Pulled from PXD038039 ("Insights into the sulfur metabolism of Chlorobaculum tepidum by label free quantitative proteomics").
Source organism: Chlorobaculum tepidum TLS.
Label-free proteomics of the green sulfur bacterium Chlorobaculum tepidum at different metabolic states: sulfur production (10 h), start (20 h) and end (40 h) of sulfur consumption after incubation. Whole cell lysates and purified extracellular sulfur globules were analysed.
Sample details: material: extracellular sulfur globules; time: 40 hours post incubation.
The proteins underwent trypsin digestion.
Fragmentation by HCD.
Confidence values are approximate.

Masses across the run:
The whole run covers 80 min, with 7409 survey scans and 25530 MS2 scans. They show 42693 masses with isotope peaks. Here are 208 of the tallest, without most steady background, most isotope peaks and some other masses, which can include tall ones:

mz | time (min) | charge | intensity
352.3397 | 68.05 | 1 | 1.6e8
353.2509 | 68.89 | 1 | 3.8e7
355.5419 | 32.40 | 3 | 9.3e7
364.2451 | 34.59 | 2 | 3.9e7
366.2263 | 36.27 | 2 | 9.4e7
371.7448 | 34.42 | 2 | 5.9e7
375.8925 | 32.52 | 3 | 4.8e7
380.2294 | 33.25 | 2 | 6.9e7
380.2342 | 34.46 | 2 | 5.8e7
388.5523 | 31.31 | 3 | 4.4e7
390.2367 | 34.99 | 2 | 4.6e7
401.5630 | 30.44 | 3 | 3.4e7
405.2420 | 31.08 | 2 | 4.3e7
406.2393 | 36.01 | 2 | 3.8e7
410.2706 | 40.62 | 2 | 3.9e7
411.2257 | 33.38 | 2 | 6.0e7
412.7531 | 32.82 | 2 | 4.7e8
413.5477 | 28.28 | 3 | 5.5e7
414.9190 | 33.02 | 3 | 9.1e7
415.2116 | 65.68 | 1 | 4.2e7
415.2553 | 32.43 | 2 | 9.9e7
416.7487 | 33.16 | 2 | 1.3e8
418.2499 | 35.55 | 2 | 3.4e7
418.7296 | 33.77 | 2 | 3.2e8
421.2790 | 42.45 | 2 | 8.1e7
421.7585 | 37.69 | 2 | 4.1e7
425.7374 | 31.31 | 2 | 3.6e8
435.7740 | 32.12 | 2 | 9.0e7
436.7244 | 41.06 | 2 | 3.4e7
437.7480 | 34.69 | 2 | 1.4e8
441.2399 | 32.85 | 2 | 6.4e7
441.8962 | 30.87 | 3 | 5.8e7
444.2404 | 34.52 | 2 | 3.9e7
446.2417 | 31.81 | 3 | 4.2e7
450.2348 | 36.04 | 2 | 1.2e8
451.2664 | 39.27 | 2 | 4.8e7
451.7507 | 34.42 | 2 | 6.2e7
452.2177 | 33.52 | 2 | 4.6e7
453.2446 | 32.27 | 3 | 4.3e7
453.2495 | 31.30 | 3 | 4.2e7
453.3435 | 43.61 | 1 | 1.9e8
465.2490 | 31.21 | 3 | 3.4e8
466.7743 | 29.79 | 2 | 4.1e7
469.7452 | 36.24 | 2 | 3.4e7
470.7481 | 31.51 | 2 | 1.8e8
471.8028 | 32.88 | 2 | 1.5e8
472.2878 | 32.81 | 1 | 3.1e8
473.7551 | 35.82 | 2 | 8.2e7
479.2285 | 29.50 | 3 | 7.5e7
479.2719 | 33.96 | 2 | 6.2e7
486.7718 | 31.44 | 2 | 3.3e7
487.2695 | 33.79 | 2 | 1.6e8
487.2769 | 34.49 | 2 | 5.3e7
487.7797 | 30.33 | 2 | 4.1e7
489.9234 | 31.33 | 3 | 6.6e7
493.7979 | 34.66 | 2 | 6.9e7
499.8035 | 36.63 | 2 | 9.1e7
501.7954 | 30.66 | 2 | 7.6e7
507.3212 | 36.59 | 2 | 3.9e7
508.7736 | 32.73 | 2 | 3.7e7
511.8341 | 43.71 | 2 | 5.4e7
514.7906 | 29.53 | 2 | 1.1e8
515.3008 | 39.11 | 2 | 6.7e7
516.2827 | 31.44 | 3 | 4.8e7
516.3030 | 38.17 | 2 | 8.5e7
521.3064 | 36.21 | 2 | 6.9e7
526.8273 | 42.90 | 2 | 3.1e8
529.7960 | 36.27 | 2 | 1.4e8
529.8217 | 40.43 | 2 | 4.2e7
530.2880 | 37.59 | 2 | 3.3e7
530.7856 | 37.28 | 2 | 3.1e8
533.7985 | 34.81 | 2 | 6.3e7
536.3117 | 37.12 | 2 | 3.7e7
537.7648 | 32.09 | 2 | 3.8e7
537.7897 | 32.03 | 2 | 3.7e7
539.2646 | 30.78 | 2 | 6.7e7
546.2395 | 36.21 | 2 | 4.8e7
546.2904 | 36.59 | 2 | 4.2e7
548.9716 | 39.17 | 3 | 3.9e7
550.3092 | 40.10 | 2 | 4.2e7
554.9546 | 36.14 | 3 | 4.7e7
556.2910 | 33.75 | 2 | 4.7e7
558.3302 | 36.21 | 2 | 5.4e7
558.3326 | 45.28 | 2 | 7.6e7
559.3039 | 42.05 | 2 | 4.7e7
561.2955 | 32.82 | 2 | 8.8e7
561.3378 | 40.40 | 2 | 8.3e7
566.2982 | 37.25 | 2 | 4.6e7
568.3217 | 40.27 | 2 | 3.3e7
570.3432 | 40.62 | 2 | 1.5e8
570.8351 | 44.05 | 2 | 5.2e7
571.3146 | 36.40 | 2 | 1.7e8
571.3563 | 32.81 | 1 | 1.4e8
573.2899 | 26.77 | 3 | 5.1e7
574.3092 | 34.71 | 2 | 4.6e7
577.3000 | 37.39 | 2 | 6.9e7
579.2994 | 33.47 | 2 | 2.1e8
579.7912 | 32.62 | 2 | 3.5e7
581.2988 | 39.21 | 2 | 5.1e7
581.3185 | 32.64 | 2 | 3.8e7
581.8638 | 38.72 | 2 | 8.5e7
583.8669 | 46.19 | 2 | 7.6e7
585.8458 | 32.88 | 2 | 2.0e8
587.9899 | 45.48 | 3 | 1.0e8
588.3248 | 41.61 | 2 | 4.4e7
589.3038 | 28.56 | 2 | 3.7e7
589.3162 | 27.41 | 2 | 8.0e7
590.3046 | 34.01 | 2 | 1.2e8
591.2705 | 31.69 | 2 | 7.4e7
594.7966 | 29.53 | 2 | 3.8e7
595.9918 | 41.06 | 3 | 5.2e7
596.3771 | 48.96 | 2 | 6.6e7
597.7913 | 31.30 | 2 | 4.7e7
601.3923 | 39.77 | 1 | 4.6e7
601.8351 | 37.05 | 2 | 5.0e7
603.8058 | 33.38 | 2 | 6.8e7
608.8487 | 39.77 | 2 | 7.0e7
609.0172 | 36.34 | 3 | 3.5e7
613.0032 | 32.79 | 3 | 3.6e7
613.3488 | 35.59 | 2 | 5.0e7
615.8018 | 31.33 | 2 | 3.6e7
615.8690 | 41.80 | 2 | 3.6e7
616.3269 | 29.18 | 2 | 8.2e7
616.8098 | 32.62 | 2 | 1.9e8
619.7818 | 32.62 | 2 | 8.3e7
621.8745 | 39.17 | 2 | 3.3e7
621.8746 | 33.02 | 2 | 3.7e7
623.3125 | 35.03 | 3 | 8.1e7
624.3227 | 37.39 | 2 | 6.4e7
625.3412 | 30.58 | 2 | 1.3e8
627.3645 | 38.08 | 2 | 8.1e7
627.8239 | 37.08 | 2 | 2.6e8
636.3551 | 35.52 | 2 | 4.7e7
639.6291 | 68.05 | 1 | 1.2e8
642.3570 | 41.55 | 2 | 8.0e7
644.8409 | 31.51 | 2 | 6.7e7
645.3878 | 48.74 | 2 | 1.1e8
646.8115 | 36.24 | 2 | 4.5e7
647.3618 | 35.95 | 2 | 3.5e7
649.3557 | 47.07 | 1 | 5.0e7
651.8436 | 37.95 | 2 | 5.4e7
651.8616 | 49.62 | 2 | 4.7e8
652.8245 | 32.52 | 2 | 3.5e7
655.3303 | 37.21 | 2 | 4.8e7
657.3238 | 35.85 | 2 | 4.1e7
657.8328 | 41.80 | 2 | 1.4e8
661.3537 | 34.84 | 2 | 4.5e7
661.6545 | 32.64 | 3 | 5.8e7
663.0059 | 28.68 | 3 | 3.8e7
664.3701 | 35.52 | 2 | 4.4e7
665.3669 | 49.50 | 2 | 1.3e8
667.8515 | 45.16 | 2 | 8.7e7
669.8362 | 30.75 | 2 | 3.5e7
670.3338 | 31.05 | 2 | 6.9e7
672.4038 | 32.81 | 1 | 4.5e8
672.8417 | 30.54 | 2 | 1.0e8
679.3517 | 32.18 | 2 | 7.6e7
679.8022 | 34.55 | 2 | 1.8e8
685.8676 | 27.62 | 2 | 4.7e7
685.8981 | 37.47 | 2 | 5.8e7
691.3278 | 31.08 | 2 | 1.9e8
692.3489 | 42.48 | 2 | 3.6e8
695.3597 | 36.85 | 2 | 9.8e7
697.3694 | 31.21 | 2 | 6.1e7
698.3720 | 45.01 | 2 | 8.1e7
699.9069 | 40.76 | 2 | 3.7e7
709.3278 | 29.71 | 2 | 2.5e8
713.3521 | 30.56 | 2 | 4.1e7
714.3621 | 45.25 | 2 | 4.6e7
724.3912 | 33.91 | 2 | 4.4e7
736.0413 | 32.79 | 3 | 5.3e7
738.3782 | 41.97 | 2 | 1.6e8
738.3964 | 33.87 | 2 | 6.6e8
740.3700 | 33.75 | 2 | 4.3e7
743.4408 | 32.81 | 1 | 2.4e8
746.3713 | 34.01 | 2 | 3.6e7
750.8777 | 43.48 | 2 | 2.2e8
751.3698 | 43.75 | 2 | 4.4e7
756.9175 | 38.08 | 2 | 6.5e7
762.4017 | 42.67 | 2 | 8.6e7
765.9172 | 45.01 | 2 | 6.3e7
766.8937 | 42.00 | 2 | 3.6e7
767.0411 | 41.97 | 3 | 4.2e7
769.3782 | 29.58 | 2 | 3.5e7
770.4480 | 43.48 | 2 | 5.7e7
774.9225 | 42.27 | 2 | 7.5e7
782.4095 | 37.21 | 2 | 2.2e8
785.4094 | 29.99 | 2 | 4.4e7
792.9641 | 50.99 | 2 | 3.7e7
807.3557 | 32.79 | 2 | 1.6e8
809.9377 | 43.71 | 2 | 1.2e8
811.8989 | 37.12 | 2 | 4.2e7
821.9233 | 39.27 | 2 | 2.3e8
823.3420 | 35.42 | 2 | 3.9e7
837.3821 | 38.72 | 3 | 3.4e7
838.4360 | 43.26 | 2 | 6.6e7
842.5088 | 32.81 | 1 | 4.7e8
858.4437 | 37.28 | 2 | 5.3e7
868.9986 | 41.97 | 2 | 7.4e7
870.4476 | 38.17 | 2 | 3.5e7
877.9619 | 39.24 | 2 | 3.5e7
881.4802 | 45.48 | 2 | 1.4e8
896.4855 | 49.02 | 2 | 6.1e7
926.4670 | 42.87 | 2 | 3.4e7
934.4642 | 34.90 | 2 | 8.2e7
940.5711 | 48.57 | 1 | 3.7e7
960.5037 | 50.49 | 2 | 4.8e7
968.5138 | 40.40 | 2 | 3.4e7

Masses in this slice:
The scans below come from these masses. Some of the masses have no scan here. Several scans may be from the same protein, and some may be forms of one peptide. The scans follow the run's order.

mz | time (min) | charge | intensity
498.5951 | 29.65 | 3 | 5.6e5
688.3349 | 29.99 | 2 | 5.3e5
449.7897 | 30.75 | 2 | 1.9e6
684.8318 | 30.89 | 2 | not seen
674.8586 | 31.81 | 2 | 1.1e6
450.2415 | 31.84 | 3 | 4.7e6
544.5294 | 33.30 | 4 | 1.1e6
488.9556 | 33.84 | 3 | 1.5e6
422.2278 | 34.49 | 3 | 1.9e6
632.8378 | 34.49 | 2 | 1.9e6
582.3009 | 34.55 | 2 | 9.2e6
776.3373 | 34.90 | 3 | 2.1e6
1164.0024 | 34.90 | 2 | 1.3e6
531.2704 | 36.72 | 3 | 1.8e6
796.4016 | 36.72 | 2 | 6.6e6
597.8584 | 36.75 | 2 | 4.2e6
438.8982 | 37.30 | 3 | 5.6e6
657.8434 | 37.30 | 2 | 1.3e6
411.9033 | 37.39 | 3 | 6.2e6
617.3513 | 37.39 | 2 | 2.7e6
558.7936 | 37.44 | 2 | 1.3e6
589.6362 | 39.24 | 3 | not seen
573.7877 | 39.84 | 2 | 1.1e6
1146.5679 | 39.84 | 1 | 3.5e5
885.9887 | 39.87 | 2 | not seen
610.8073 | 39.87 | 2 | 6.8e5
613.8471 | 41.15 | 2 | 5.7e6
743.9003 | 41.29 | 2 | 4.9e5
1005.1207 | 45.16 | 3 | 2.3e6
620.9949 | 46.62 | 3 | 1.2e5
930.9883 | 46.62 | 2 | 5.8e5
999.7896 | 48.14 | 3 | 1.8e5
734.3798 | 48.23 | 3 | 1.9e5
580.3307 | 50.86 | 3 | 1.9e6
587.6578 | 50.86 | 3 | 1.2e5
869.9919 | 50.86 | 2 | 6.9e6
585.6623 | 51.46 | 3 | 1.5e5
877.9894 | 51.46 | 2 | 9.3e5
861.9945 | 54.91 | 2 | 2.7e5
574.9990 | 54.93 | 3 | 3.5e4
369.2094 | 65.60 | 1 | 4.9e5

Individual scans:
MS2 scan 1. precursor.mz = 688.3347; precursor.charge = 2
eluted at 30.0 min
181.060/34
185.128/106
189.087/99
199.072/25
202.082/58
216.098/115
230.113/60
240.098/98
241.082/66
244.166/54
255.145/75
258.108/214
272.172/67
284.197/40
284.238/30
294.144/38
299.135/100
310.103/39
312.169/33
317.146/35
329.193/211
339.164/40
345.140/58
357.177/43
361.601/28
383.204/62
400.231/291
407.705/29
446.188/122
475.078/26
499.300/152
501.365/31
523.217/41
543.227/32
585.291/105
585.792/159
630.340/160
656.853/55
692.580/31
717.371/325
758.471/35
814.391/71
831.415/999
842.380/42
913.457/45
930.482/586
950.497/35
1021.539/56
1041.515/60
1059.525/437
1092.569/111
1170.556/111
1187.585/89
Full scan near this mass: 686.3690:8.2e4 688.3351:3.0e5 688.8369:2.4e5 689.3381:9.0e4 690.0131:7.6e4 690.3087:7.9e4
Annotation: 189.087 b2, 202.082 int. NS, 216.098 int. SQ, 230.113 int. QE-CO, 240.098 int. QE-H2O, 255.145 y2-NH3, 258.108 int. QE, 272.172 y2, 299.135 b3-H2O, 312.169 y3-NH3, 317.146 b3, 329.193 y3, 339.164 int. QEV-H2O, 345.140 int. SQE, 357.177 int. QEV, 383.204 y4-NH3, 400.231 y4, 446.188 b4, 499.300 y5, 585.291 y11-H2O++, 630.340 y6, 717.371 y7, 814.391 y8-NH3, 831.415 y8, 913.457 y9-NH3, 930.482 y9, 1041.515 y10-H2O, 1059.525 y10, 1170.556 y11-NH3, 1187.585 y11
Possible peptides:
- TSQEVNSMVAGPR, very strong
From: ATP-dependent Clp protease ATP-binding subunit ClpX (clpX, Q8KFC3)

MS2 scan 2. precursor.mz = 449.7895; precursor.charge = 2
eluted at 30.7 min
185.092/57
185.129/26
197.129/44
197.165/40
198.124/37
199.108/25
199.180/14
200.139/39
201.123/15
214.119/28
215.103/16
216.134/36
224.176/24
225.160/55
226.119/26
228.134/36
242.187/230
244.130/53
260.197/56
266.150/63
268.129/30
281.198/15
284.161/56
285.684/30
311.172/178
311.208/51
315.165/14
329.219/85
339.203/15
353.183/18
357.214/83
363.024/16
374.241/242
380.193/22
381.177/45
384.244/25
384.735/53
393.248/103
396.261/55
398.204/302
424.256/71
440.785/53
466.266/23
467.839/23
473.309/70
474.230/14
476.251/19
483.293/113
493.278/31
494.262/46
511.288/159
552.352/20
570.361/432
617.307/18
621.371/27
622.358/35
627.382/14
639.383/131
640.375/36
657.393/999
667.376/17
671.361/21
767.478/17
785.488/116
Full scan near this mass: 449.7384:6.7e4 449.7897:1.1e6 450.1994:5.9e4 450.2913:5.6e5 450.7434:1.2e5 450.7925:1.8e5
Annotation: 185.092 int. SP, 197.129 int. PV, 198.124 int. KS-H2O, 200.139 int. NI-CO, 214.119 int. VN, 216.134 int. KS, 224.176 b2-H2O, 225.160 b2-NH3, 228.134 int. NI, 242.187 b2, 260.197 y2, 266.150 int. SPV-H2O, 284.161 int. SPV, 285.684 y5++, 311.172 int. PVN, 311.208 b3-H2O, 329.219 b3, 357.214 y3-NH3, 374.241 y3, 384.244 y7-H2O++, 384.735 y7-NH3++, 393.248 y7++, 398.204 int. SPVN, 424.256 int. PVNI, 440.785 precursor-H2O++, 473.309 y4, 570.361 y5, 621.371 b6-H2O, 622.358 b6-NH3, 639.383 b6, 657.393 y6, 767.478 y7-H2O, 785.488 y7
Possible peptides:
- LKSPVNIK, very strong
From: ATP-dependent Clp protease ATP-binding subunit ClpX (clpX, Q8KFC3)

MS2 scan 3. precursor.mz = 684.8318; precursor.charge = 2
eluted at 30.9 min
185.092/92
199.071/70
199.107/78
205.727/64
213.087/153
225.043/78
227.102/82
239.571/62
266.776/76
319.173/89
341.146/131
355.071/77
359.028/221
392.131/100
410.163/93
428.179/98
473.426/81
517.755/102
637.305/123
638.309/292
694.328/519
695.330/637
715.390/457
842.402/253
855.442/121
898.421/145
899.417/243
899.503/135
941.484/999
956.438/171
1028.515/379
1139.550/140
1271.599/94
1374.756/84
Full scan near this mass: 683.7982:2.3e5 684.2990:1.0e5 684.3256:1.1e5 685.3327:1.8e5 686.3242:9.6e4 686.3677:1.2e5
Annotation: 185.092 a2, 199.107 int. PE-CO, 213.087 b2, 227.102 int. PE, 341.146 b3, 410.163 b4-H2O, 428.179 b4, 715.390 y6, 941.484 y8, 1028.515 y9, 1139.550 y10-NH3, 1271.599 y11
Possible peptides:
- PDQSPEPAFQPR, strong
From: ATP-dependent Clp protease ATP-binding subunit ClpX (clpX, Q8KFC3)

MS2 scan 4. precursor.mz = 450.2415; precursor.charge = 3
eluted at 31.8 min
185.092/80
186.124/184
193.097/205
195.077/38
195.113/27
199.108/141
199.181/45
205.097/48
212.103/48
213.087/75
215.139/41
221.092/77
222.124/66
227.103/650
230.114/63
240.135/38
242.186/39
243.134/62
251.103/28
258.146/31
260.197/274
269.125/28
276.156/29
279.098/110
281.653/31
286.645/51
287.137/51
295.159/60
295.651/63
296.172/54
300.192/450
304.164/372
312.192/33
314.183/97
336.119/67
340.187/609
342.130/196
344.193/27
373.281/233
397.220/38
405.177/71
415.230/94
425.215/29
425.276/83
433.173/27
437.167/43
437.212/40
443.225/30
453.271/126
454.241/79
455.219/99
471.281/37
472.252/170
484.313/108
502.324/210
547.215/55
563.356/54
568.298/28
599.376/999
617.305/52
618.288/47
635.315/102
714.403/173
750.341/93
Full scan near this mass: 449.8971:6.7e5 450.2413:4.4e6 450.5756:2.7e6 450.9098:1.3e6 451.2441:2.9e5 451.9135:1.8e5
Annotation: 185.092 int. DP-CO, 186.124 b2, 193.097 int. GY-CO, 199.108 int. PE-CO, 212.103 int. QT-H2O, 213.087 int. DP, 215.139 int. EI-CO, 221.092 int. GY, 227.103 int. PE, 230.114 int. QT, 242.186 y2-H2O, 243.134 int. EI, 251.103 int. YD-CO, 260.197 y2, 269.125 int. QTG-H2O, 279.098 int. YD, 287.137 int. QTG, 296.172 b3-H2O, 300.192 y5++, 314.183 b3, 336.119 int. GYD, 340.187 int. PEI, 342.130 int. DPE, 373.281 y3, 397.220 b4-H2O, 415.230 b4, 433.173 int. GYDP, 437.167 int. TGYD, 453.271 int. PEIL, 454.241 b5-H2O, 472.252 b5, 484.313 y4-H2O, 502.324 y4, 599.376 y5, 617.305 b6-H2O, 618.288 b6-NH3, 635.315 b6, 714.403 y6, 750.341 b7
Possible peptides:
- GKQTGYDPEILK, very strong
From: ATP-dependent Clp protease ATP-binding subunit ClpX (clpX, Q8KFC3)

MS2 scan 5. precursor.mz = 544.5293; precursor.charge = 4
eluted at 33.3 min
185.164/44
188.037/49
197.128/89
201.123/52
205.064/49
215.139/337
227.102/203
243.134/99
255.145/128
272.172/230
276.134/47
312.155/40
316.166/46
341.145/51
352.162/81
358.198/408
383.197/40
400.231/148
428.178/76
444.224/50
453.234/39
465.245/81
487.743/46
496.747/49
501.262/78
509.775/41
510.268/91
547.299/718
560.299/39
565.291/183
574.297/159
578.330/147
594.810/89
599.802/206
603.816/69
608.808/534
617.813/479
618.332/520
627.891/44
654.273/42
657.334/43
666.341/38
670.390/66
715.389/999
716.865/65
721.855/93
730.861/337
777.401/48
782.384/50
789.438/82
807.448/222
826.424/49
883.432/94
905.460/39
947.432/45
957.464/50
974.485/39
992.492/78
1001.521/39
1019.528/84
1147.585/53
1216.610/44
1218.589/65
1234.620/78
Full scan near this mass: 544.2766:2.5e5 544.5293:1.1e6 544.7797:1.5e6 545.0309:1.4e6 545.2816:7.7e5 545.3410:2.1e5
Relative to scan 3, the neutral mass is about 806.44 Da heavier. The peaks in common include scan 3's y6. Moved by the same mass: that scan's b2 to 1019.528 (b9 here), b3 to 1147.585 (b10 here), b4 to 1234.620 (b11 here).
Annotation: 201.123 int. IS, 215.139 a2, 227.102 int. PE, 243.134 b2, 255.145 y2-NH3, 272.172 y2, 276.134 int. FQ, 312.155 b3-H2O, 316.166 int. PAF, 341.145 int. PDQ, 358.198 y6++, 383.197 b10+++, 400.231 y3, 428.178 int. PDQS, 444.224 int. PAFQ, 501.262 b9-H2O++, 510.268 b9++, 547.299 y4, 565.291 b10-H2O++, 574.297 b10++, 608.808 b11-H2O++, 617.813 b11++, 618.332 y5, 654.273 int. PDQSPE, 657.334 b12-H2O++, 666.341 b12++, 670.390 b6, 715.389 y6, 721.855 b13-H2O++, 730.861 b13++, 789.438 b7-H2O, 807.448 b7, 826.424 y7-H2O, 1001.521 b9-H2O, 1019.528 b9, 1147.585 b10, 1216.610 b11-H2O, 1234.620 b11
Possible peptides:
- EISAIRHPDQSPEPAFQPR, very strong
From: ATP-dependent Clp protease ATP-binding subunit ClpX (clpX, Q8KFC3)

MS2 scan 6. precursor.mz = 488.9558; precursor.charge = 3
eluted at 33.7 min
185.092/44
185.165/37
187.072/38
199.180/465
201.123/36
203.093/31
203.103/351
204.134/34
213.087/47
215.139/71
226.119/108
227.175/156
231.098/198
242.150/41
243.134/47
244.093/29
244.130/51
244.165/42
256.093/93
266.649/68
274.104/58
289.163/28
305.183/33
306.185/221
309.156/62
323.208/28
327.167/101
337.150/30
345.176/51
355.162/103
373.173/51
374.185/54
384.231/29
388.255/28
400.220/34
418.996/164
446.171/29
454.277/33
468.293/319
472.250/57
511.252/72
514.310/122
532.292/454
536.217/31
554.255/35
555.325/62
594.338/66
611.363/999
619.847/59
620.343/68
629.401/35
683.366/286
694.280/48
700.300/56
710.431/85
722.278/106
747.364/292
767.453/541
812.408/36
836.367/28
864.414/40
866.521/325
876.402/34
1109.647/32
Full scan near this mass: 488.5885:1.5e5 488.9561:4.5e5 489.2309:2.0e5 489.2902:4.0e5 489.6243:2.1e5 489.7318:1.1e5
Annotation: 187.072 int. EG, 199.180 a2, 215.139 int. LE-CO, 226.119 int. GSV-H2O, 227.175 b2, 243.134 int. LE, 244.130 int. GSV, 256.093 int. EGS-H2O, 274.104 int. EGS, 289.163 y3, 306.185 y6++, 323.208 int. PPK, 373.173 int. EGSV, 384.231 y8++, 514.310 y5, 555.325 y12++, 594.338 y6-NH3, 611.363 y6, 619.847 y13++, 710.431 y7, 767.453 y8, 866.521 y9, 1109.647 y12
Possible peptides:
- ILEGSVVGVPPKGGR, very strong
From: ATP-dependent Clp protease ATP-binding subunit ClpX (clpX, Q8KFC3)

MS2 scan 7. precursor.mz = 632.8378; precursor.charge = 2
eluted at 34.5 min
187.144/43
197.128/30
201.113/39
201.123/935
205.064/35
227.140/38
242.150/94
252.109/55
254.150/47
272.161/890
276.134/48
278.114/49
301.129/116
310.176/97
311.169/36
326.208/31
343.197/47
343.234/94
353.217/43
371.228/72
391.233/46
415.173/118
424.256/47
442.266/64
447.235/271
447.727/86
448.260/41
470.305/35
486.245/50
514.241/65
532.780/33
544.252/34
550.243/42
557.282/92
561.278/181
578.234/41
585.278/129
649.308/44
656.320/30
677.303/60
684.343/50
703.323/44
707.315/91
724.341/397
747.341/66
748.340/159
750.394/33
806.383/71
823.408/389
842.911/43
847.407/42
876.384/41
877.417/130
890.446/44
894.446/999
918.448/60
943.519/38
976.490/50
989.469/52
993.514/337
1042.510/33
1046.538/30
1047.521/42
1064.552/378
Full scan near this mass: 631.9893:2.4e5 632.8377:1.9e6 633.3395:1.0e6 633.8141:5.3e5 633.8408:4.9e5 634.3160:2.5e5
Annotation: 201.123 b2, 242.150 int. AVA, 252.109 int. NH, 254.150 b3-H2O, 272.161 b3, 278.114 int. YN, 301.129 int. HY, 310.176 y2, 343.234 a4, 353.217 b4-H2O, 371.228 b4, 415.173 int. YNH, 424.256 b5-H2O, 442.266 b5, 447.235 y3, 447.727 y7++, 514.241 int. VYNH, 532.780 y9++, 544.252 y4-NH3, 561.278 y4, 578.234 int. YNHY, 707.315 y5-NH3, 724.341 y5, 806.383 y6-NH3, 823.408 y6, 877.417 y7-NH3, 894.446 y7, 976.490 y8-NH3, 993.514 y8, 1047.521 y9-NH3, 1064.552 y9
Possible peptides:
- SLAVAVYNHYK, very strong
From: ATP-dependent Clp protease ATP-binding subunit ClpX (clpX, Q8KFC3)

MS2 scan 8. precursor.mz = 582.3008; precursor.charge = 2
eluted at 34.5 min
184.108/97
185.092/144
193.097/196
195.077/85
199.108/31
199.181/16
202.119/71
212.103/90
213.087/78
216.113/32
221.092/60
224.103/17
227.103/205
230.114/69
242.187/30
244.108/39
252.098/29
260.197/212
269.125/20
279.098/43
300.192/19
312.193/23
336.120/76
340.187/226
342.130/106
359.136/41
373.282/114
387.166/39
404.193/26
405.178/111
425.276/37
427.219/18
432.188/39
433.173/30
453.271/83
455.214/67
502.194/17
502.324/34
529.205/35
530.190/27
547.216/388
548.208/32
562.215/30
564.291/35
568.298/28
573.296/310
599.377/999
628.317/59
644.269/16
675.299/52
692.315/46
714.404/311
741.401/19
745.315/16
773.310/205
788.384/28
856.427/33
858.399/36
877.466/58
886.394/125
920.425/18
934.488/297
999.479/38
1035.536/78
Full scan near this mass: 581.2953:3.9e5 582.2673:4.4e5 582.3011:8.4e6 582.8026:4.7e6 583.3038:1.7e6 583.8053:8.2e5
Compared with scan 4, this peptide measures about 185.12 Da lighter. The peaks in common include scan 4's y2, y3, y4, y5, y5++ and y6. Shifted by that mass: scan 4's b4 to 230.114 (b2 here).
Annotation: 193.097 int. GY-CO, 199.108 int. PE-CO, 202.119 a2, 212.103 b2-H2O, 213.087 b2-NH3, 221.092 int. GY, 227.103 int. PE, 230.114 b2, 242.187 y2-H2O, 260.197 y2, 269.125 b3-H2O, 279.098 int. YD, 300.192 y5++, 336.120 int. GYD, 340.187 int. PEI, 342.130 int. DPE, 373.282 y3, 432.188 b4-H2O, 433.173 b4-NH3, 453.271 int. PEIL, 455.214 int. DPEI, 502.324 y4, 547.216 b5-H2O, 573.296 precursor-H2O++, 599.377 y5, 644.269 b6-H2O, 714.404 y6, 773.310 b7-H2O, 877.466 y7, 886.394 b8-H2O, 934.488 y8, 999.479 b9-H2O, 1035.536 y9
Possible peptides:
- QTGYDPEILK, very strong
From: ATP-dependent Clp protease ATP-binding subunit ClpX (clpX, Q8KFC3)

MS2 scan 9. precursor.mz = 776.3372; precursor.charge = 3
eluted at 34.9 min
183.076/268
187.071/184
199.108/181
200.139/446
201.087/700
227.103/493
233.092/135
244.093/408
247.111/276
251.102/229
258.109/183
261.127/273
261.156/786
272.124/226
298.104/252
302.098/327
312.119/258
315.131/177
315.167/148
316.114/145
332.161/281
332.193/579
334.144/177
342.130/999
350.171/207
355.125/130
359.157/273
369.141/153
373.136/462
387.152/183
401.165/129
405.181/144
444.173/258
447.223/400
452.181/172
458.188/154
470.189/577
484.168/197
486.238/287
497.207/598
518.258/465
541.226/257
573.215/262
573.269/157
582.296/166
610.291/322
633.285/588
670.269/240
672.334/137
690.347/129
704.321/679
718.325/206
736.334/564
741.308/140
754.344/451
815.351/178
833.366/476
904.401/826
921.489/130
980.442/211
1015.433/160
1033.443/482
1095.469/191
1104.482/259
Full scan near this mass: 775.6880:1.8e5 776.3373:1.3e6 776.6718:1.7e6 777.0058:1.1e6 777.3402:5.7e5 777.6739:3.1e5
Annotation: 183.076 int. AE-H2O, 187.071 int. AD, 199.108 int. PE-CO, 200.139 int. AK, 201.087 int. AE, 227.103 int. PE, 233.092 b2-H2O, 244.093 int. DQ, 247.111 int. VM[+15.9949], 251.102 b2, 258.109 int. ADA, 261.127 int. M[+15.9949]L, 261.156 y2, 272.124 int. AEA, 298.104 int. EAD-H2O, 302.098 int. DAD, 315.131 int. DQA, 315.167 y3-NH3, 316.114 int. EAD, 332.161 b3-H2O, 332.193 y3, 334.144 int. SVM[+15.9949], 342.130 int. PED, 350.171 b3, 355.125 int. EDQ-H2O, 373.136 int. EDQ, 387.152 int. AEAD, 401.165 int. AEAE, 405.181 int. M[+15.9949]LGS, 444.173 int. EDQA, 447.223 y4, 470.189 int. PEDQ, 497.207 b4, 518.258 y5, 541.226 int. PEDQA, 582.296 a5, 610.291 b5, 633.285 y6, 670.269 int. PEDQAE, 690.347 b7-CH4SO, 704.321 y7, 736.334 b7-H2O, 754.344 b7, 815.351 y8-H2O, 833.366 y8, 904.401 y9, 980.442 b9, 1015.433 y10-H2O, 1033.443 y10, 1095.469 b10, 1104.482 y11
Possible peptides:
- YSVM[+15.9949]LGSPEDQAEAEADADAKN, very strong
From: Small ribosomal subunit protein bS6 (rpsF, Q8KAM1)

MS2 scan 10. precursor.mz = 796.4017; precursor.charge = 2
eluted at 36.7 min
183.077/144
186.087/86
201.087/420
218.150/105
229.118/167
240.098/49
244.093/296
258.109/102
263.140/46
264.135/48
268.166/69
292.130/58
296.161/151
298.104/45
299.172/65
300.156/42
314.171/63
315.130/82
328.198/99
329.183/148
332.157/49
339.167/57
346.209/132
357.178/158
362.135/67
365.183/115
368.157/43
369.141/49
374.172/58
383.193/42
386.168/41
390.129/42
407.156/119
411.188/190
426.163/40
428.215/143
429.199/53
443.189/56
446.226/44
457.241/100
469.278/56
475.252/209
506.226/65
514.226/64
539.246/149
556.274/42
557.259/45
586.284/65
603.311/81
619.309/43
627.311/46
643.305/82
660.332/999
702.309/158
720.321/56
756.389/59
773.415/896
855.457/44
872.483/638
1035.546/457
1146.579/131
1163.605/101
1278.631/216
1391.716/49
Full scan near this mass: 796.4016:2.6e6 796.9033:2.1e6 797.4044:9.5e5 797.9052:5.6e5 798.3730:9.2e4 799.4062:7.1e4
Annotation: 183.077 b2-H2O, 186.087 int. GQ, 201.087 b2, 218.150 y2, 229.118 int. LD, 240.098 int. QE-H2O, 244.093 int. DQ, 258.109 int. QE, 263.140 int. YV, 264.135 int. QY-CO, 292.130 int. QY, 296.161 b3-H2O, 299.172 int. IGQ, 300.156 int. ALD, 314.171 b3, 315.130 int. GQE, 328.198 y3-H2O, 329.183 y3-NH3, 346.209 y3, 357.178 int. LDQ, 368.157 int. QEQ-H2O, 386.168 int. QEQ, 407.156 int. DQY, 411.188 b4-H2O, 428.215 int. ALDQ, 429.199 b4, 443.189 int. GQEQ, 457.241 y4-H2O, 475.252 y4, 506.226 int. DQYV, 539.246 b5-H2O, 557.259 b5, 586.284 y5-NH3, 603.311 y5, 643.305 y6-NH3, 660.332 y6, 702.309 b6-H2O, 720.321 b6, 756.389 y7-NH3, 773.415 y7, 855.457 y8-NH3, 872.483 y8, 1035.546 y9, 1146.579 y10-NH3, 1163.605 y10, 1278.631 y11, 1391.716 y12
Possible peptides:
- EALDQYVIGQEQAK, very strong
From: ATP-dependent Clp protease ATP-binding subunit ClpX (clpX, Q8KFC3)

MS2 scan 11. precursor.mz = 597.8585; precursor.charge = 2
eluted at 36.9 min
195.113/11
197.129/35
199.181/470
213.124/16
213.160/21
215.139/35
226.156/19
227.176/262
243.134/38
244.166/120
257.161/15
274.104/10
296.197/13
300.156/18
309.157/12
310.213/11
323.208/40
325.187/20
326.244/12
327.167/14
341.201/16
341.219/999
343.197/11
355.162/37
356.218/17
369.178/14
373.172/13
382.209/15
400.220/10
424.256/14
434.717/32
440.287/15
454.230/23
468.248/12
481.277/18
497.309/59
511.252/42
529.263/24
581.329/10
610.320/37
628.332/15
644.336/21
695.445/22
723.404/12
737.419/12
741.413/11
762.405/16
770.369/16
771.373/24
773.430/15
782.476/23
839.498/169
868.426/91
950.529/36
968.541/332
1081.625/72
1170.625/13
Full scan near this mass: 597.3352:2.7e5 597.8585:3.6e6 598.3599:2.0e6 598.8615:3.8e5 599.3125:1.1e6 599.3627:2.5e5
Relative to scan 6, this peptide measures about 270.14 Da lighter. Shared peaks include that scan's b2. Moved by the same mass: that scan's y5 to 244.166 (y2 here), y6 to 341.219 (y3 here), y7 to 440.287 (y4 here), y8 to 497.309 (y5 here), y12 to 839.498 (y9 here).
Annotation: 195.113 int. PP, 197.129 int. VP, 199.181 a2, 215.139 int. LE-CO, 226.156 y2-H2O, 227.176 b2, 243.134 int. LE, 244.166 y2, 274.104 int. EGS, 300.156 int. LEG, 323.208 y3-H2O, 341.219 y3, 343.197 int. GSVV, 356.218 b3, 373.172 int. EGSV, 440.287 y4, 497.309 y5, 581.329 b6-H2O, 695.445 y7, 737.419 b8-H2O, 782.476 y8, 839.498 y9, 950.529 y10-H2O, 968.541 y10, 1081.625 y11
Possible peptides:
- ILEGSVVGVPPK, very strong
From: ATP-dependent Clp protease ATP-binding subunit ClpX (clpX, Q8KFC3)

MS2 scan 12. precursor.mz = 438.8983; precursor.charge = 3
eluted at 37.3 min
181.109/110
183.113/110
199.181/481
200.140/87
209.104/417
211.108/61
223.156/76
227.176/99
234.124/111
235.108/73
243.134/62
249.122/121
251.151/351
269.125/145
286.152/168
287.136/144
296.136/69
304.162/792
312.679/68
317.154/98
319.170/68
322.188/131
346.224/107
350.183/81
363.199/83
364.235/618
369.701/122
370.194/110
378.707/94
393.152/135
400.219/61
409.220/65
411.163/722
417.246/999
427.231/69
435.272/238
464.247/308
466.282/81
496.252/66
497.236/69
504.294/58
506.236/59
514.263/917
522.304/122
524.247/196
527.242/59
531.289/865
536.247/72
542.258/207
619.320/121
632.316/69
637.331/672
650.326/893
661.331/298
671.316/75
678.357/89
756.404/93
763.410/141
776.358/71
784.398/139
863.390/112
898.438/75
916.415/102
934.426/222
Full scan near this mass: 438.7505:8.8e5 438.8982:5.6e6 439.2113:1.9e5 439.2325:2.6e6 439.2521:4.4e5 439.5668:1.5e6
Annotation: 181.109 int. HA-CO, 199.181 a2, 209.104 int. HA, 223.156 int. LH-CO, 227.176 b2, 243.134 int. LE, 251.151 int. LH, 286.152 y2-H2O, 287.136 y2-NH3, 296.136 int. HAS, 304.162 y2, 319.170 b6++, 322.188 int. LHA, 346.224 b3-H2O, 364.235 b3, 400.219 y3-NH3, 409.220 int. LHAS, 411.163 int. HASD, 417.246 y3, 435.272 b4, 504.294 b5-H2O, 514.263 y4-NH3, 522.304 b5, 531.289 y4, 536.247 y9-NH3++, 619.320 b6-H2O, 637.331 b6, 661.331 y5-NH3, 678.357 y5, 756.404 a7, 776.358 y6-NH3, 784.398 b7, 863.390 y7-NH3, 898.438 b8, 934.426 y8-NH3
Possible peptides:
- LLHASDFNLER, very strong
From: ATP-dependent Clp protease ATP-binding subunit ClpX (clpX, Q8KFC3)

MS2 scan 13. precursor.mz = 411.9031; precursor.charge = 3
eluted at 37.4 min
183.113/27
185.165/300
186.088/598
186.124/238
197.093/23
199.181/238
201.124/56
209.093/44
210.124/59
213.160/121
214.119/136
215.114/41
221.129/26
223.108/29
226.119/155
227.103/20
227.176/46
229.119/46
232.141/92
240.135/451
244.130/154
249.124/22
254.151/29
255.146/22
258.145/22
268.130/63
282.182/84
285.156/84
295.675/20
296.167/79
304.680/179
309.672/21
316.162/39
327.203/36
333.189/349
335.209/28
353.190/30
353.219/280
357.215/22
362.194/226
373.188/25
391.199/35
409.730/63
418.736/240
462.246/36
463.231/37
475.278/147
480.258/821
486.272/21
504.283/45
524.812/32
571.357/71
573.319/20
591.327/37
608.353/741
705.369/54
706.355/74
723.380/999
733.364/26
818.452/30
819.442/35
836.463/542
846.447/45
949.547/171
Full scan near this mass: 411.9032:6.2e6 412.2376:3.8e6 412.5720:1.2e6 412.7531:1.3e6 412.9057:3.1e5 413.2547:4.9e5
Annotation: 185.165 int. VI-CO, 186.088 b2, 186.124 int. NV-CO, 199.181 int. II-CO, 201.124 int. ID-CO, 213.160 int. VI, 214.119 int. NV, 215.114 y2-NH3, 221.129 int. FT-CO, 227.176 int. II, 229.119 int. ID, 232.141 y2, 244.130 int. DK, 249.124 int. FT, 268.130 b3-NH3, 285.156 b3, 295.675 y5-H2O++, 296.167 y5-NH3++, 304.680 y5++, 316.162 y3-NH3, 327.203 int. NVI, 333.189 y3, 353.190 y6-H2O++, 357.215 int. IDK, 362.194 y6++, 391.199 int. DKF, 409.730 y7-H2O++, 418.736 y7++, 462.246 y4-H2O, 463.231 y4-NH3, 475.278 y8++, 480.258 y4, 504.283 int. IDKF, 524.812 y9++, 573.319 y10-NH3++, 591.327 y5-NH3, 608.353 y5, 705.369 y6-H2O, 706.355 y6-NH3, 723.380 y6, 818.452 y7-H2O, 819.442 y7-NH3, 836.463 y7, 949.547 y8
Possible peptides:
- ANVIIDKFTGR, very strong
From: RNA-binding protein (CT1904.1, Q4W536)

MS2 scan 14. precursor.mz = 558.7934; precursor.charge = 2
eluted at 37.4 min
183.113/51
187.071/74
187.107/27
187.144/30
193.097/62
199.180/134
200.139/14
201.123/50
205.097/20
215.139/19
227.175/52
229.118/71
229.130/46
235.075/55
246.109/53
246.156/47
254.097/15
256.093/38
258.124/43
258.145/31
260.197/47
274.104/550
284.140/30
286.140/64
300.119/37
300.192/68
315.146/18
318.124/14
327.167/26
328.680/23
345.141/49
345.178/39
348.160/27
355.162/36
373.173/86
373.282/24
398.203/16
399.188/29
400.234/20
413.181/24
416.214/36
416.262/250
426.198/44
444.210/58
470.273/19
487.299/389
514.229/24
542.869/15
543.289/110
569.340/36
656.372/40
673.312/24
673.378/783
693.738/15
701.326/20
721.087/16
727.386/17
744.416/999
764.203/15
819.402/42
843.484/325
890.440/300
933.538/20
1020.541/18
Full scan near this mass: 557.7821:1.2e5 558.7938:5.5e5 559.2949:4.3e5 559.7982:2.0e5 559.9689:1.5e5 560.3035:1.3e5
Annotation: 187.071 int. GE, 201.123 int. EV-CO, 229.118 int. EV, 229.130 y2-NH3, 246.109 a3, 246.156 y2, 256.093 b3-H2O, 258.124 int. AW, 274.104 b3, 286.140 int. GEV, 315.146 int. WAG, 328.680 y6-NH3++, 345.178 a4, 355.162 b4-H2O, 373.173 b4, 416.214 a5, 416.262 y4, 426.198 b5-H2O, 444.210 b5, 470.273 y5-NH3, 487.299 y5, 673.378 y6, 701.326 b7, 727.386 y7-NH3, 744.416 y7, 843.484 y8
Possible peptides:
- SGEVAWAGIAR, very strong
From: DUF4136 domain-containing protein (CT1519, Q8KCA5)

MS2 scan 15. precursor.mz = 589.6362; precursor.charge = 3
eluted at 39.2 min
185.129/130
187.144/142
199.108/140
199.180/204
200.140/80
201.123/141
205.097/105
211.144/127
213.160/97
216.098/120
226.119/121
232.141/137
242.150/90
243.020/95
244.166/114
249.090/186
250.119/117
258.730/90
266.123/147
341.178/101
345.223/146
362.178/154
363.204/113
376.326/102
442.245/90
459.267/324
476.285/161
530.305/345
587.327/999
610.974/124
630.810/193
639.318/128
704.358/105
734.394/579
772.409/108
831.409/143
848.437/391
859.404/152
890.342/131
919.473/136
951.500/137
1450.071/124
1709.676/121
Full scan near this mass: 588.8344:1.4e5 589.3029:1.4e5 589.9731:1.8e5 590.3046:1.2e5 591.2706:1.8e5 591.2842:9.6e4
Annotation: 205.097 int. GF, 226.119 int. PQ, 232.141 y2, 249.090 b2, 345.223 y3, 362.178 b3, 442.245 y4-NH3, 459.267 y4, 530.305 y5, 587.327 b5, 630.810 y12-NH3++, 639.318 y12++, 734.394 y7, 772.409 b7, 831.409 y8-NH3, 848.437 y8, 919.473 b8
Possible peptides:
- M[+15.9949]TIKPQGFNFGANLGR, very strong
From: HIT family protein (CT0760, Q8KEC9)

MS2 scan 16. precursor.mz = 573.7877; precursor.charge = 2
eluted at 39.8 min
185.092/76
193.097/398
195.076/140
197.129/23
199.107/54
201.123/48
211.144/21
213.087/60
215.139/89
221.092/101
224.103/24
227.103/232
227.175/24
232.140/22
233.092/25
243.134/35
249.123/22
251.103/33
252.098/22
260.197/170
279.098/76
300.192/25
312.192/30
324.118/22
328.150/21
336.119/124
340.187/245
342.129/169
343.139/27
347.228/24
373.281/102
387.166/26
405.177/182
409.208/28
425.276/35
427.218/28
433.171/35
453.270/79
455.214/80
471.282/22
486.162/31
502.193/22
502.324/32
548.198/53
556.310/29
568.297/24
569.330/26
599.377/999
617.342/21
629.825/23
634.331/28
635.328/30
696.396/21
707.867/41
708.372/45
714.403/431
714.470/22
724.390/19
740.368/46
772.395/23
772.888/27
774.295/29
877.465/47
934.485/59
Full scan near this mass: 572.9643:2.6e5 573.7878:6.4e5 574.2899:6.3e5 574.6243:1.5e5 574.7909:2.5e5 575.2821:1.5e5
Compared with scan 8, the neutral mass is about 17.03 Da lighter. Shared peaks include scan 8's y2, y3, y4, y5, y5++, y6, y7 and y8. Moved by the same mass: that scan's b2 to 213.087.
Annotation: 185.092 a2, 193.097 int. GY-CO, 195.076 b2-H2O, 199.107 int. PE-CO, 213.087 b2, 215.139 int. EI-CO, 221.092 int. GY, 227.103 int. PE, 227.175 int. IL, 243.134 int. EI, 251.103 int. YD-CO, 252.098 b3-H2O, 260.197 y2, 279.098 int. YD, 300.192 y5++, 324.118 int. DPE-H2O, 336.119 int. GYD, 340.187 int. PEI, 342.129 int. DPE, 373.281 y3, 405.177 a4, 433.171 b4, 453.270 int. PEIL, 455.214 int. DPEI, 502.324 y4, 548.198 b5, 599.377 y5, 696.396 y6-H2O, 714.403 y6, 774.295 b7, 877.465 y7, 934.485 y8
Possible peptides:
- [-17.0265]-QTGYDPEILK, very strong
From: ATP-dependent Clp protease ATP-binding subunit ClpX (clpX, Q8KFC3)

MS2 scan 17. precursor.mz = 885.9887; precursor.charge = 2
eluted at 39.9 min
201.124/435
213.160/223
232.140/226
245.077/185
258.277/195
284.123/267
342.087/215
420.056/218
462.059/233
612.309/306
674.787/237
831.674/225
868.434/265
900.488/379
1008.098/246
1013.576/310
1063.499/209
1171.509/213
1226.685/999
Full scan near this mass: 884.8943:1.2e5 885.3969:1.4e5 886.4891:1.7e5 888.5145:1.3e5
Annotation: 201.124 b2, 213.160 int. VI, 232.140 y2, 900.488 y8, 1013.576 y9, 1226.685 y12
Possible peptides:
- TVTDKGGVINNVLEVGR, strong
From: Small ribosomal subunit protein bS6 (rpsF, Q8KAM1)

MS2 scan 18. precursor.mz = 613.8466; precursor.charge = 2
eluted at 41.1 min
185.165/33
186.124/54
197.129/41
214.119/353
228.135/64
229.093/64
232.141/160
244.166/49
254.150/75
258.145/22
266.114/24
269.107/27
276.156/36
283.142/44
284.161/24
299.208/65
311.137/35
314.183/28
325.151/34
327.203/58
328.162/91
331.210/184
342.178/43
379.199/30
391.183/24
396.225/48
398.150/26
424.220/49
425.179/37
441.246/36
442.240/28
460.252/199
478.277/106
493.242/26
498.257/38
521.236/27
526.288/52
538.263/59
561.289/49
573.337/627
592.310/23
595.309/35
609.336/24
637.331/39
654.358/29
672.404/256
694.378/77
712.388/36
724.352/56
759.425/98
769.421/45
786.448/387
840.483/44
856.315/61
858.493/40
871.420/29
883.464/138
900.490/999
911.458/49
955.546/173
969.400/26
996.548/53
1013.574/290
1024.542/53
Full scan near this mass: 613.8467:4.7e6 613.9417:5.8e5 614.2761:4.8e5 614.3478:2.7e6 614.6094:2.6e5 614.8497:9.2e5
Compared with scan 17, the neutral mass is about 544.28 Da lighter. The peaks in common include scan 17's y2, y8 and y9.
Annotation: 186.124 a3, 214.119 b3, 228.135 int. IN, 229.093 int. NN, 232.141 y2, 299.208 a4, 314.183 y3-NH3, 327.203 b4, 328.162 int. NNV, 331.210 y3, 342.178 int. INN, 424.220 b5-NH3, 441.246 b5, 442.240 y4-H2O, 460.252 y4, 538.263 b6-NH3, 573.337 y5, 637.331 b7-NH3, 654.358 b7, 672.404 y6, 769.421 y7-NH3, 786.448 y7, 883.464 y8-NH3, 900.490 y8, 996.548 y9-NH3, 1013.574 y9
Possible peptides:
- GGVINNVLEVGR, very strong
From: Small ribosomal subunit protein bS6 (rpsF, Q8KAM1)

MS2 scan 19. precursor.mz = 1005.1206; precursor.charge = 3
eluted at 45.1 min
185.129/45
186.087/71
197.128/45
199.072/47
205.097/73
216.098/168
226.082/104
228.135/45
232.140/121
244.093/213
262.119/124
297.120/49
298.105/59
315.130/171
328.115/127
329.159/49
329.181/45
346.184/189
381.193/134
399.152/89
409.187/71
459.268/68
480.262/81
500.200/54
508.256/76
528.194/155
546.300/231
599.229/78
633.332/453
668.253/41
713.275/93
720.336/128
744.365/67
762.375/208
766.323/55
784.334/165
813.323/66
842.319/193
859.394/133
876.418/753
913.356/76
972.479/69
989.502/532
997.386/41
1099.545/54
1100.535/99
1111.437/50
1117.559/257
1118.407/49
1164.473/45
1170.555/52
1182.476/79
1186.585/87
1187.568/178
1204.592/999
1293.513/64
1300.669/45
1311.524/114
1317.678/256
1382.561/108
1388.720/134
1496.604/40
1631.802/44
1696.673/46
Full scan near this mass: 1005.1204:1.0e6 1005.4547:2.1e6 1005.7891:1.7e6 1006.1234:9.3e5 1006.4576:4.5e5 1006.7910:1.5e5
Annotation: 185.129 int. AI, 186.087 int. AN, 205.097 b2, 216.098 int. SQ, 226.082 int. NE-H2O, 228.135 int. LN, 232.140 y2, 244.093 int. NE, 262.119 b3, 297.120 int. EAN-H2O, 315.130 int. EAN, 328.115 int. PDD, 329.159 y3-NH3, 329.181 int. ISQ, 346.184 y3, 381.193 a4, 399.152 int. PDDA, 409.187 b4, 459.268 y4, 480.262 a5, 508.256 b5, 528.194 int. PDDAE, 546.300 y5, 599.229 int. PDDAEA, 633.332 y6, 720.336 b7-CH4SO, 744.365 y7-H2O, 762.375 y7, 766.323 b7-H2O, 784.334 b7, 859.394 y8-NH3, 876.418 y8, 972.479 y9-NH3, 989.502 y9, 1099.545 y10-H2O, 1100.535 y10-NH3, 1111.437 b10, 1117.559 y10, 1164.473 b11-H2O, 1182.476 b11, 1186.585 y11-H2O, 1187.568 y11-NH3, 1204.592 y11, 1293.513 b12-H2O, 1311.524 b12, 1317.678 y12, 1382.561 b13, 1388.720 y13, 1496.604 b14, 1631.802 y15, 1696.673 b16
Possible peptides:
- GFGFVEM[+15.9949]PDDAEANEAISQLNESSLNGR, very strong
From: RNA-binding protein (CT1904.1, Q4W536)

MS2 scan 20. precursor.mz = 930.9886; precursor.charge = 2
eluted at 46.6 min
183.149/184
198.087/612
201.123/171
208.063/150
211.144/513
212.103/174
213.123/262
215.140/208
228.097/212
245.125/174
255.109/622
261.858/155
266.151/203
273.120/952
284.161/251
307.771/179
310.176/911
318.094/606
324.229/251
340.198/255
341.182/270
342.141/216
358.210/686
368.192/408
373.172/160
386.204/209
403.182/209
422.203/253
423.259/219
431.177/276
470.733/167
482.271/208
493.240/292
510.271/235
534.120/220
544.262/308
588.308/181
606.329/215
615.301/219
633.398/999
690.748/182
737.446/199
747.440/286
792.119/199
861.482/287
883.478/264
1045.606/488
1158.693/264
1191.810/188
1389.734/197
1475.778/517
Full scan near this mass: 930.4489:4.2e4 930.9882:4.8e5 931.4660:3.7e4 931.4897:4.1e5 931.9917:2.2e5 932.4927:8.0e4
Annotation: 183.149 int. PL-CO, 198.087 b3-H2O, 201.123 int. IS, 211.144 int. PL, 212.103 int. NP, 245.125 a4, 255.109 b4-H2O, 273.120 b4, 310.176 y2, 318.094 int. SDD, 324.229 int. PLI, 358.210 a5, 368.192 b5-H2O, 373.172 int. GISD, 386.204 b5, 423.259 y3, 431.177 int. ISDD, 633.398 y5, 747.440 y6, 861.482 y7, 1045.606 y9, 1158.693 y10, 1475.778 y13
Possible peptides:
- GSAGISDDILANNPLIYK, very strong
From: DUF4136 domain-containing protein (CT1519, Q8KCA5)

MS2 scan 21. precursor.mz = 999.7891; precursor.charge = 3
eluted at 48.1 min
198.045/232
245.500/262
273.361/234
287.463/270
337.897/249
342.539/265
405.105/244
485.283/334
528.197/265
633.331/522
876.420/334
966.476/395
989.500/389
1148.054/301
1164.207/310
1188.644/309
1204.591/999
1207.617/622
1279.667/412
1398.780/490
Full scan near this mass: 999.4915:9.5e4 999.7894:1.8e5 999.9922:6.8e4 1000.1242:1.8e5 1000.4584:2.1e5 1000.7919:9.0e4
Compared with scan 19, this peptide measures about 15.99 Da lighter. The peaks in common include that scan's y6, y8, y9 and y11.
Annotation: 528.197 int. PDDAE, 633.331 y6, 876.420 y8, 989.500 y9, 1204.591 y11
Possible peptides:
- GFGFVEMPDDAEANEAISQLNESSLNGR, weak
From: RNA-binding protein (CT1904.1, Q4W536), if the peptide is right

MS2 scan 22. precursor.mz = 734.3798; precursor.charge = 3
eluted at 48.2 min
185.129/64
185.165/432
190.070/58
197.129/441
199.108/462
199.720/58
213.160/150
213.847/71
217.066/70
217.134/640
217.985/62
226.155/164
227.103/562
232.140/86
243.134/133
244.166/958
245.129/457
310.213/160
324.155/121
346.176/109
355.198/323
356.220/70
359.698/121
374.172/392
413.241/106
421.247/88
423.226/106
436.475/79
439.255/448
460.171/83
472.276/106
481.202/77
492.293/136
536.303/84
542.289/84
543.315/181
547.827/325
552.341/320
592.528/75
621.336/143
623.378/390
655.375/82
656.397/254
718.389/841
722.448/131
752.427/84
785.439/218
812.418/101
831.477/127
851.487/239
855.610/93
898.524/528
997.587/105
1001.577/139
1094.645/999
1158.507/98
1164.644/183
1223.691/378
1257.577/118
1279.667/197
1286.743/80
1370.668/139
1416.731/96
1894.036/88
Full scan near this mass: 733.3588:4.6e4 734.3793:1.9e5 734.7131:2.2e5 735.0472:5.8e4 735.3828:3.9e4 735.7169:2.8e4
Annotation: 185.165 a2, 213.160 b2, 232.140 y2, 359.698 y6++, 374.172 int. PEF, 460.171 int. TQDD, 481.202 int. DDLH, 492.293 y4, 621.336 y5, 718.389 y6, 831.477 y7, 1001.577 y9, 1164.644 y10, 1257.577 b11, 1279.667 y11, 1370.668 b12, 1416.731 y12
Possible peptides:
- LVTQDDLHDYGLIPEFIGR, very strong
From: ATP-dependent Clp protease ATP-binding subunit ClpX (clpX, Q8KFC3)

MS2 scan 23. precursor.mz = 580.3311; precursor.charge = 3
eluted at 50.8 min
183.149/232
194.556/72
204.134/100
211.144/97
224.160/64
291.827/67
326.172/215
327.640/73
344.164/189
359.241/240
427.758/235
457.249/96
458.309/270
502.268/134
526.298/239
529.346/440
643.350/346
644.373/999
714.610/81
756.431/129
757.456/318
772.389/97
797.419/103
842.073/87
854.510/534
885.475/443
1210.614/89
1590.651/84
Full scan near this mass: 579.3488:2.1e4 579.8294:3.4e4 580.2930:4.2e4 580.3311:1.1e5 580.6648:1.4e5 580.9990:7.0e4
Annotation: 183.149 a2, 211.144 b2, 326.172 int. PLD, 344.164 int. PVM[+15.9949], 359.241 y3, 427.758 y8++, 457.249 b4, 458.309 y4, 529.346 y5, 643.350 b6, 644.373 y6, 756.431 b7, 757.456 y7, 854.510 y8, 885.475 b8
Possible peptides:
- LPVM[+15.9949]SVLEPLDAVALR, very strong
From: ATP-dependent Clp protease ATP-binding subunit ClpX (clpX, Q8KFC3)

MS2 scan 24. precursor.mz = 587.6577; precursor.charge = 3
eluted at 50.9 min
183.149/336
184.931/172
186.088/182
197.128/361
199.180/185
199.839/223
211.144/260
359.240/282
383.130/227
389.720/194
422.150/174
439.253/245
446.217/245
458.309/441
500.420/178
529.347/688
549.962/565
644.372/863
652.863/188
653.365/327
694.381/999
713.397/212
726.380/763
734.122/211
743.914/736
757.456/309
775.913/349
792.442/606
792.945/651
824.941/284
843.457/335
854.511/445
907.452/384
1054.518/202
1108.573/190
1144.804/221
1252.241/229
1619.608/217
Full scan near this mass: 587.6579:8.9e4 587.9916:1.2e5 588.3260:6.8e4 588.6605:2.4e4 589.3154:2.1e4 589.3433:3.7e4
Compared with scan 23, the neutral mass is about 21.98 Da heavier. The peaks in common include scan 23's b2, y3, y4, y5, y6, y7 and y8. Moved by the same mass: that scan's b8 to 907.452.
Annotation: 183.149 a2, 211.144 b2, 359.240 y3, 458.309 y4, 529.347 y5, 549.962 y15+++, 644.372 y6, 652.863 y12++, 694.381 y13-CH4SO++, 726.380 y13++, 743.914 y14-CH4SO++, 757.456 y7, 775.913 y14++, 843.457 b8-CH4SO, 854.511 y8, 907.452 b8
Possible peptides:
- LPVM[+15.9949]SVLEPLDAVALR plus a sodium ion in place of a proton (+21.982 Da), site not determined, strong
From: ATP-dependent Clp protease ATP-binding subunit ClpX (clpX, Q8KFC3)

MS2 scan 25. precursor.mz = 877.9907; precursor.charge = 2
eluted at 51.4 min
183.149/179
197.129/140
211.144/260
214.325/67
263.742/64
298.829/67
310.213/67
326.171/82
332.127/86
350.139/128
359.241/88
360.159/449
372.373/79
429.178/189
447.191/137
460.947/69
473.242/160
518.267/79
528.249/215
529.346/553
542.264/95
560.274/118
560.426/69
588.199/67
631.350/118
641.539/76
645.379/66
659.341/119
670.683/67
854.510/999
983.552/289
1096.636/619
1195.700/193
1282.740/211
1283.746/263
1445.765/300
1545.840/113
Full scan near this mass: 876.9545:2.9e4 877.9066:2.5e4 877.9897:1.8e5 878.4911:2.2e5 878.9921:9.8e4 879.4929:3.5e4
Relative to scan 23, this peptide measures about 16.00 Da heavier. Shared peaks include that scan's b2, y3, y5 and y8. Shifted by that mass: scan 23's b4 to 473.242, b6 to 659.341.
Annotation: 183.149 a2, 197.129 int. PV, 211.144 b2, 310.213 b3, 326.171 int. PLD, 332.127 int. VM[+31.9898]S-H2O, 350.139 int. VM[+31.9898]S, 359.241 y3, 360.159 int. PVM[+31.9898], 447.191 int. PVM[+31.9898]S, 473.242 b4, 529.346 y5, 542.264 b5-H2O, 560.274 b5, 631.350 a6, 659.341 b6, 854.510 y8, 983.552 y9, 1096.636 y10, 1195.700 y11, 1282.740 y12, 1283.746 y12 13C, 1445.765 y13
Possible peptides:
- LPVM[+31.9898]SVLEPLDAVALR, strong
From: ATP-dependent Clp protease ATP-binding subunit ClpX (clpX, Q8KFC3)

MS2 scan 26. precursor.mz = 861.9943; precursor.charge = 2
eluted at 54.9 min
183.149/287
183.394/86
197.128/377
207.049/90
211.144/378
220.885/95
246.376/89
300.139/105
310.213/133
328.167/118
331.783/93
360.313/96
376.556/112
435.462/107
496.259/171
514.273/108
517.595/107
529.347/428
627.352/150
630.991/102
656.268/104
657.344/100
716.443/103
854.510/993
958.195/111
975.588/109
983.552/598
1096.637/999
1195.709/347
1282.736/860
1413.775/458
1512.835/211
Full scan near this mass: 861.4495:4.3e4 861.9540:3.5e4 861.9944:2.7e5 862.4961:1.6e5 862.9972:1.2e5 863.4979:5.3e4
Relative to scan 23, this peptide measures about 16.00 Da lighter. The peaks in common include that scan's b2, y5 and y8. Shifted by that mass: scan 23's b6 to 627.352.
Annotation: 183.149 a2, 197.128 int. PV, 211.144 b2, 310.213 b3, 328.167 int. PVM, 514.273 int. PVMSV, 529.347 y5, 627.352 b6, 854.510 y8, 983.552 y9, 1096.637 y10, 1195.709 y11, 1282.736 y12, 1413.775 y13, 1512.835 y14
Possible peptides:
- LPVMSVLEPLDAVALR, very strong
From: ATP-dependent Clp protease ATP-binding subunit ClpX (clpX, Q8KFC3)

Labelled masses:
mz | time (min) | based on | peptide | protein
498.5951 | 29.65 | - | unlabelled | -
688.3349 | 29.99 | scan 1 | TSQEVNSMVAGPR | clpX
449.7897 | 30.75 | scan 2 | LKSPVNIK | clpX
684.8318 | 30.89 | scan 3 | PDQSPEPAFQPR | clpX
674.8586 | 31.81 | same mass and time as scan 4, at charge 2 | GKQTGYDPEILK | clpX
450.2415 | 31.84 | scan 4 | GKQTGYDPEILK | clpX
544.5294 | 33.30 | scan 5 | EISAIRHPDQSPEPAFQPR | clpX
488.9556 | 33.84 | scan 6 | ILEGSVVGVPPKGGR | clpX
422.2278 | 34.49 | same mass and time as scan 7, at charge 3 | SLAVAVYNHYK | clpX
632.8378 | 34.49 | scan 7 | SLAVAVYNHYK | clpX
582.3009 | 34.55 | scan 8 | QTGYDPEILK | clpX
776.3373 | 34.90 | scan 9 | YSVM[+15.9949]LGSPEDQAEAEADADAKN | rpsF
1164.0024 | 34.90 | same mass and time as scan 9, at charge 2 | YSVM[+15.9949]LGSPEDQAEAEADADAKN | rpsF
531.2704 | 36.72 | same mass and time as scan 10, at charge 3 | EALDQYVIGQEQAK | clpX
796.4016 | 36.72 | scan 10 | EALDQYVIGQEQAK | clpX
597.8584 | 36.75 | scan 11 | ILEGSVVGVPPK | clpX
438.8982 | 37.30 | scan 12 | LLHASDFNLER | clpX
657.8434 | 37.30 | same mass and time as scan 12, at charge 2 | LLHASDFNLER | clpX
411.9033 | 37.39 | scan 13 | ANVIIDKFTGR | RNA-binding protein (Q4W536)
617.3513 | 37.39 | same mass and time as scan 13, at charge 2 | ANVIIDKFTGR | RNA-binding protein (Q4W536)
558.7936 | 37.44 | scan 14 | SGEVAWAGIAR | DUF4136 domain-containing protein (Q8KCA5)
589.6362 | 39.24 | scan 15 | M[+15.9949]TIKPQGFNFGANLGR | HIT family protein (Q8KEC9)
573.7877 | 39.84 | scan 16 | [-17.0265]-QTGYDPEILK | clpX
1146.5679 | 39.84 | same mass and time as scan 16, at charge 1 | [-17.0265]-QTGYDPEILK | clpX
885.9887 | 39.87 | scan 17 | TVTDKGGVINNVLEVGR | rpsF
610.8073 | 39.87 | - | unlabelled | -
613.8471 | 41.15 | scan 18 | GGVINNVLEVGR | rpsF
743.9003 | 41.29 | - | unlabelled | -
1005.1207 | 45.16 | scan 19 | GFGFVEM[+15.9949]PDDAEANEAISQLNESSLNGR | RNA-binding protein (Q4W536)
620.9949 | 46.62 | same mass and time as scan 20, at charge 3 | GSAGISDDILANNPLIYK | DUF4136 domain-containing protein (Q8KCA5)
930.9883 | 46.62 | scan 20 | GSAGISDDILANNPLIYK | DUF4136 domain-containing protein (Q8KCA5)
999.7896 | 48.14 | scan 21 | GFGFVEMPDDAEANEAISQLNESSLNGR (uncertain) | RNA-binding protein (Q4W536), if the peptide is right
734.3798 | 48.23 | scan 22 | LVTQDDLHDYGLIPEFIGR | clpX
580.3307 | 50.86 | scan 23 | LPVM[+15.9949]SVLEPLDAVALR | clpX
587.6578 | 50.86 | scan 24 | LPVM[+15.9949]SVLEPLDAVALR with a sodium ion in place of a proton (+21.982 Da); the site is not settled | clpX
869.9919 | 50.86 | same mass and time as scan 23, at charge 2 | LPVM[+15.9949]SVLEPLDAVALR | clpX
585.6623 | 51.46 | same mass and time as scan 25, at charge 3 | LPVM[+31.9898]SVLEPLDAVALR | clpX
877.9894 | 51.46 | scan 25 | LPVM[+31.9898]SVLEPLDAVALR | clpX
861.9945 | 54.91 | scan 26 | LPVMSVLEPLDAVALR | clpX
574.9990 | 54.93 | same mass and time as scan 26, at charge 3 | LPVMSVLEPLDAVALR | clpX
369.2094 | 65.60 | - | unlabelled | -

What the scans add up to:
- Scans 1, 2, 3, 4, 5, 6, 7, 8, 10, 11, 12, 16, 22, 23, 24, 25 and 26: 13 peptides of ATP-dependent Clp protease ATP-binding subunit ClpX (clpX, Q8KFC3). These scans cover residues 32-44, 62-102, 104-114, 184-194, 233-247 and 294-340 of its 439 residues.
- Scans 9, 17 and 18: 3 peptides of Small ribosomal subunit protein bS6 (rpsF, Q8KAM1). These scans cover residues 32-48 and 110-131 of its 131 residues.
- Scans 13 and 19: 2 peptides of RNA-binding protein (CT1904.1, Q4W536). These scans cover residues 30-40 and 43-70 of its 90 residues. Scan 21 may belong here too.
- Scans 14 and 20: 2 peptides of DUF4136 domain-containing protein (CT1519, Q8KCA5). These scans cover residues 46-63 and 153-163 of its 195 residues.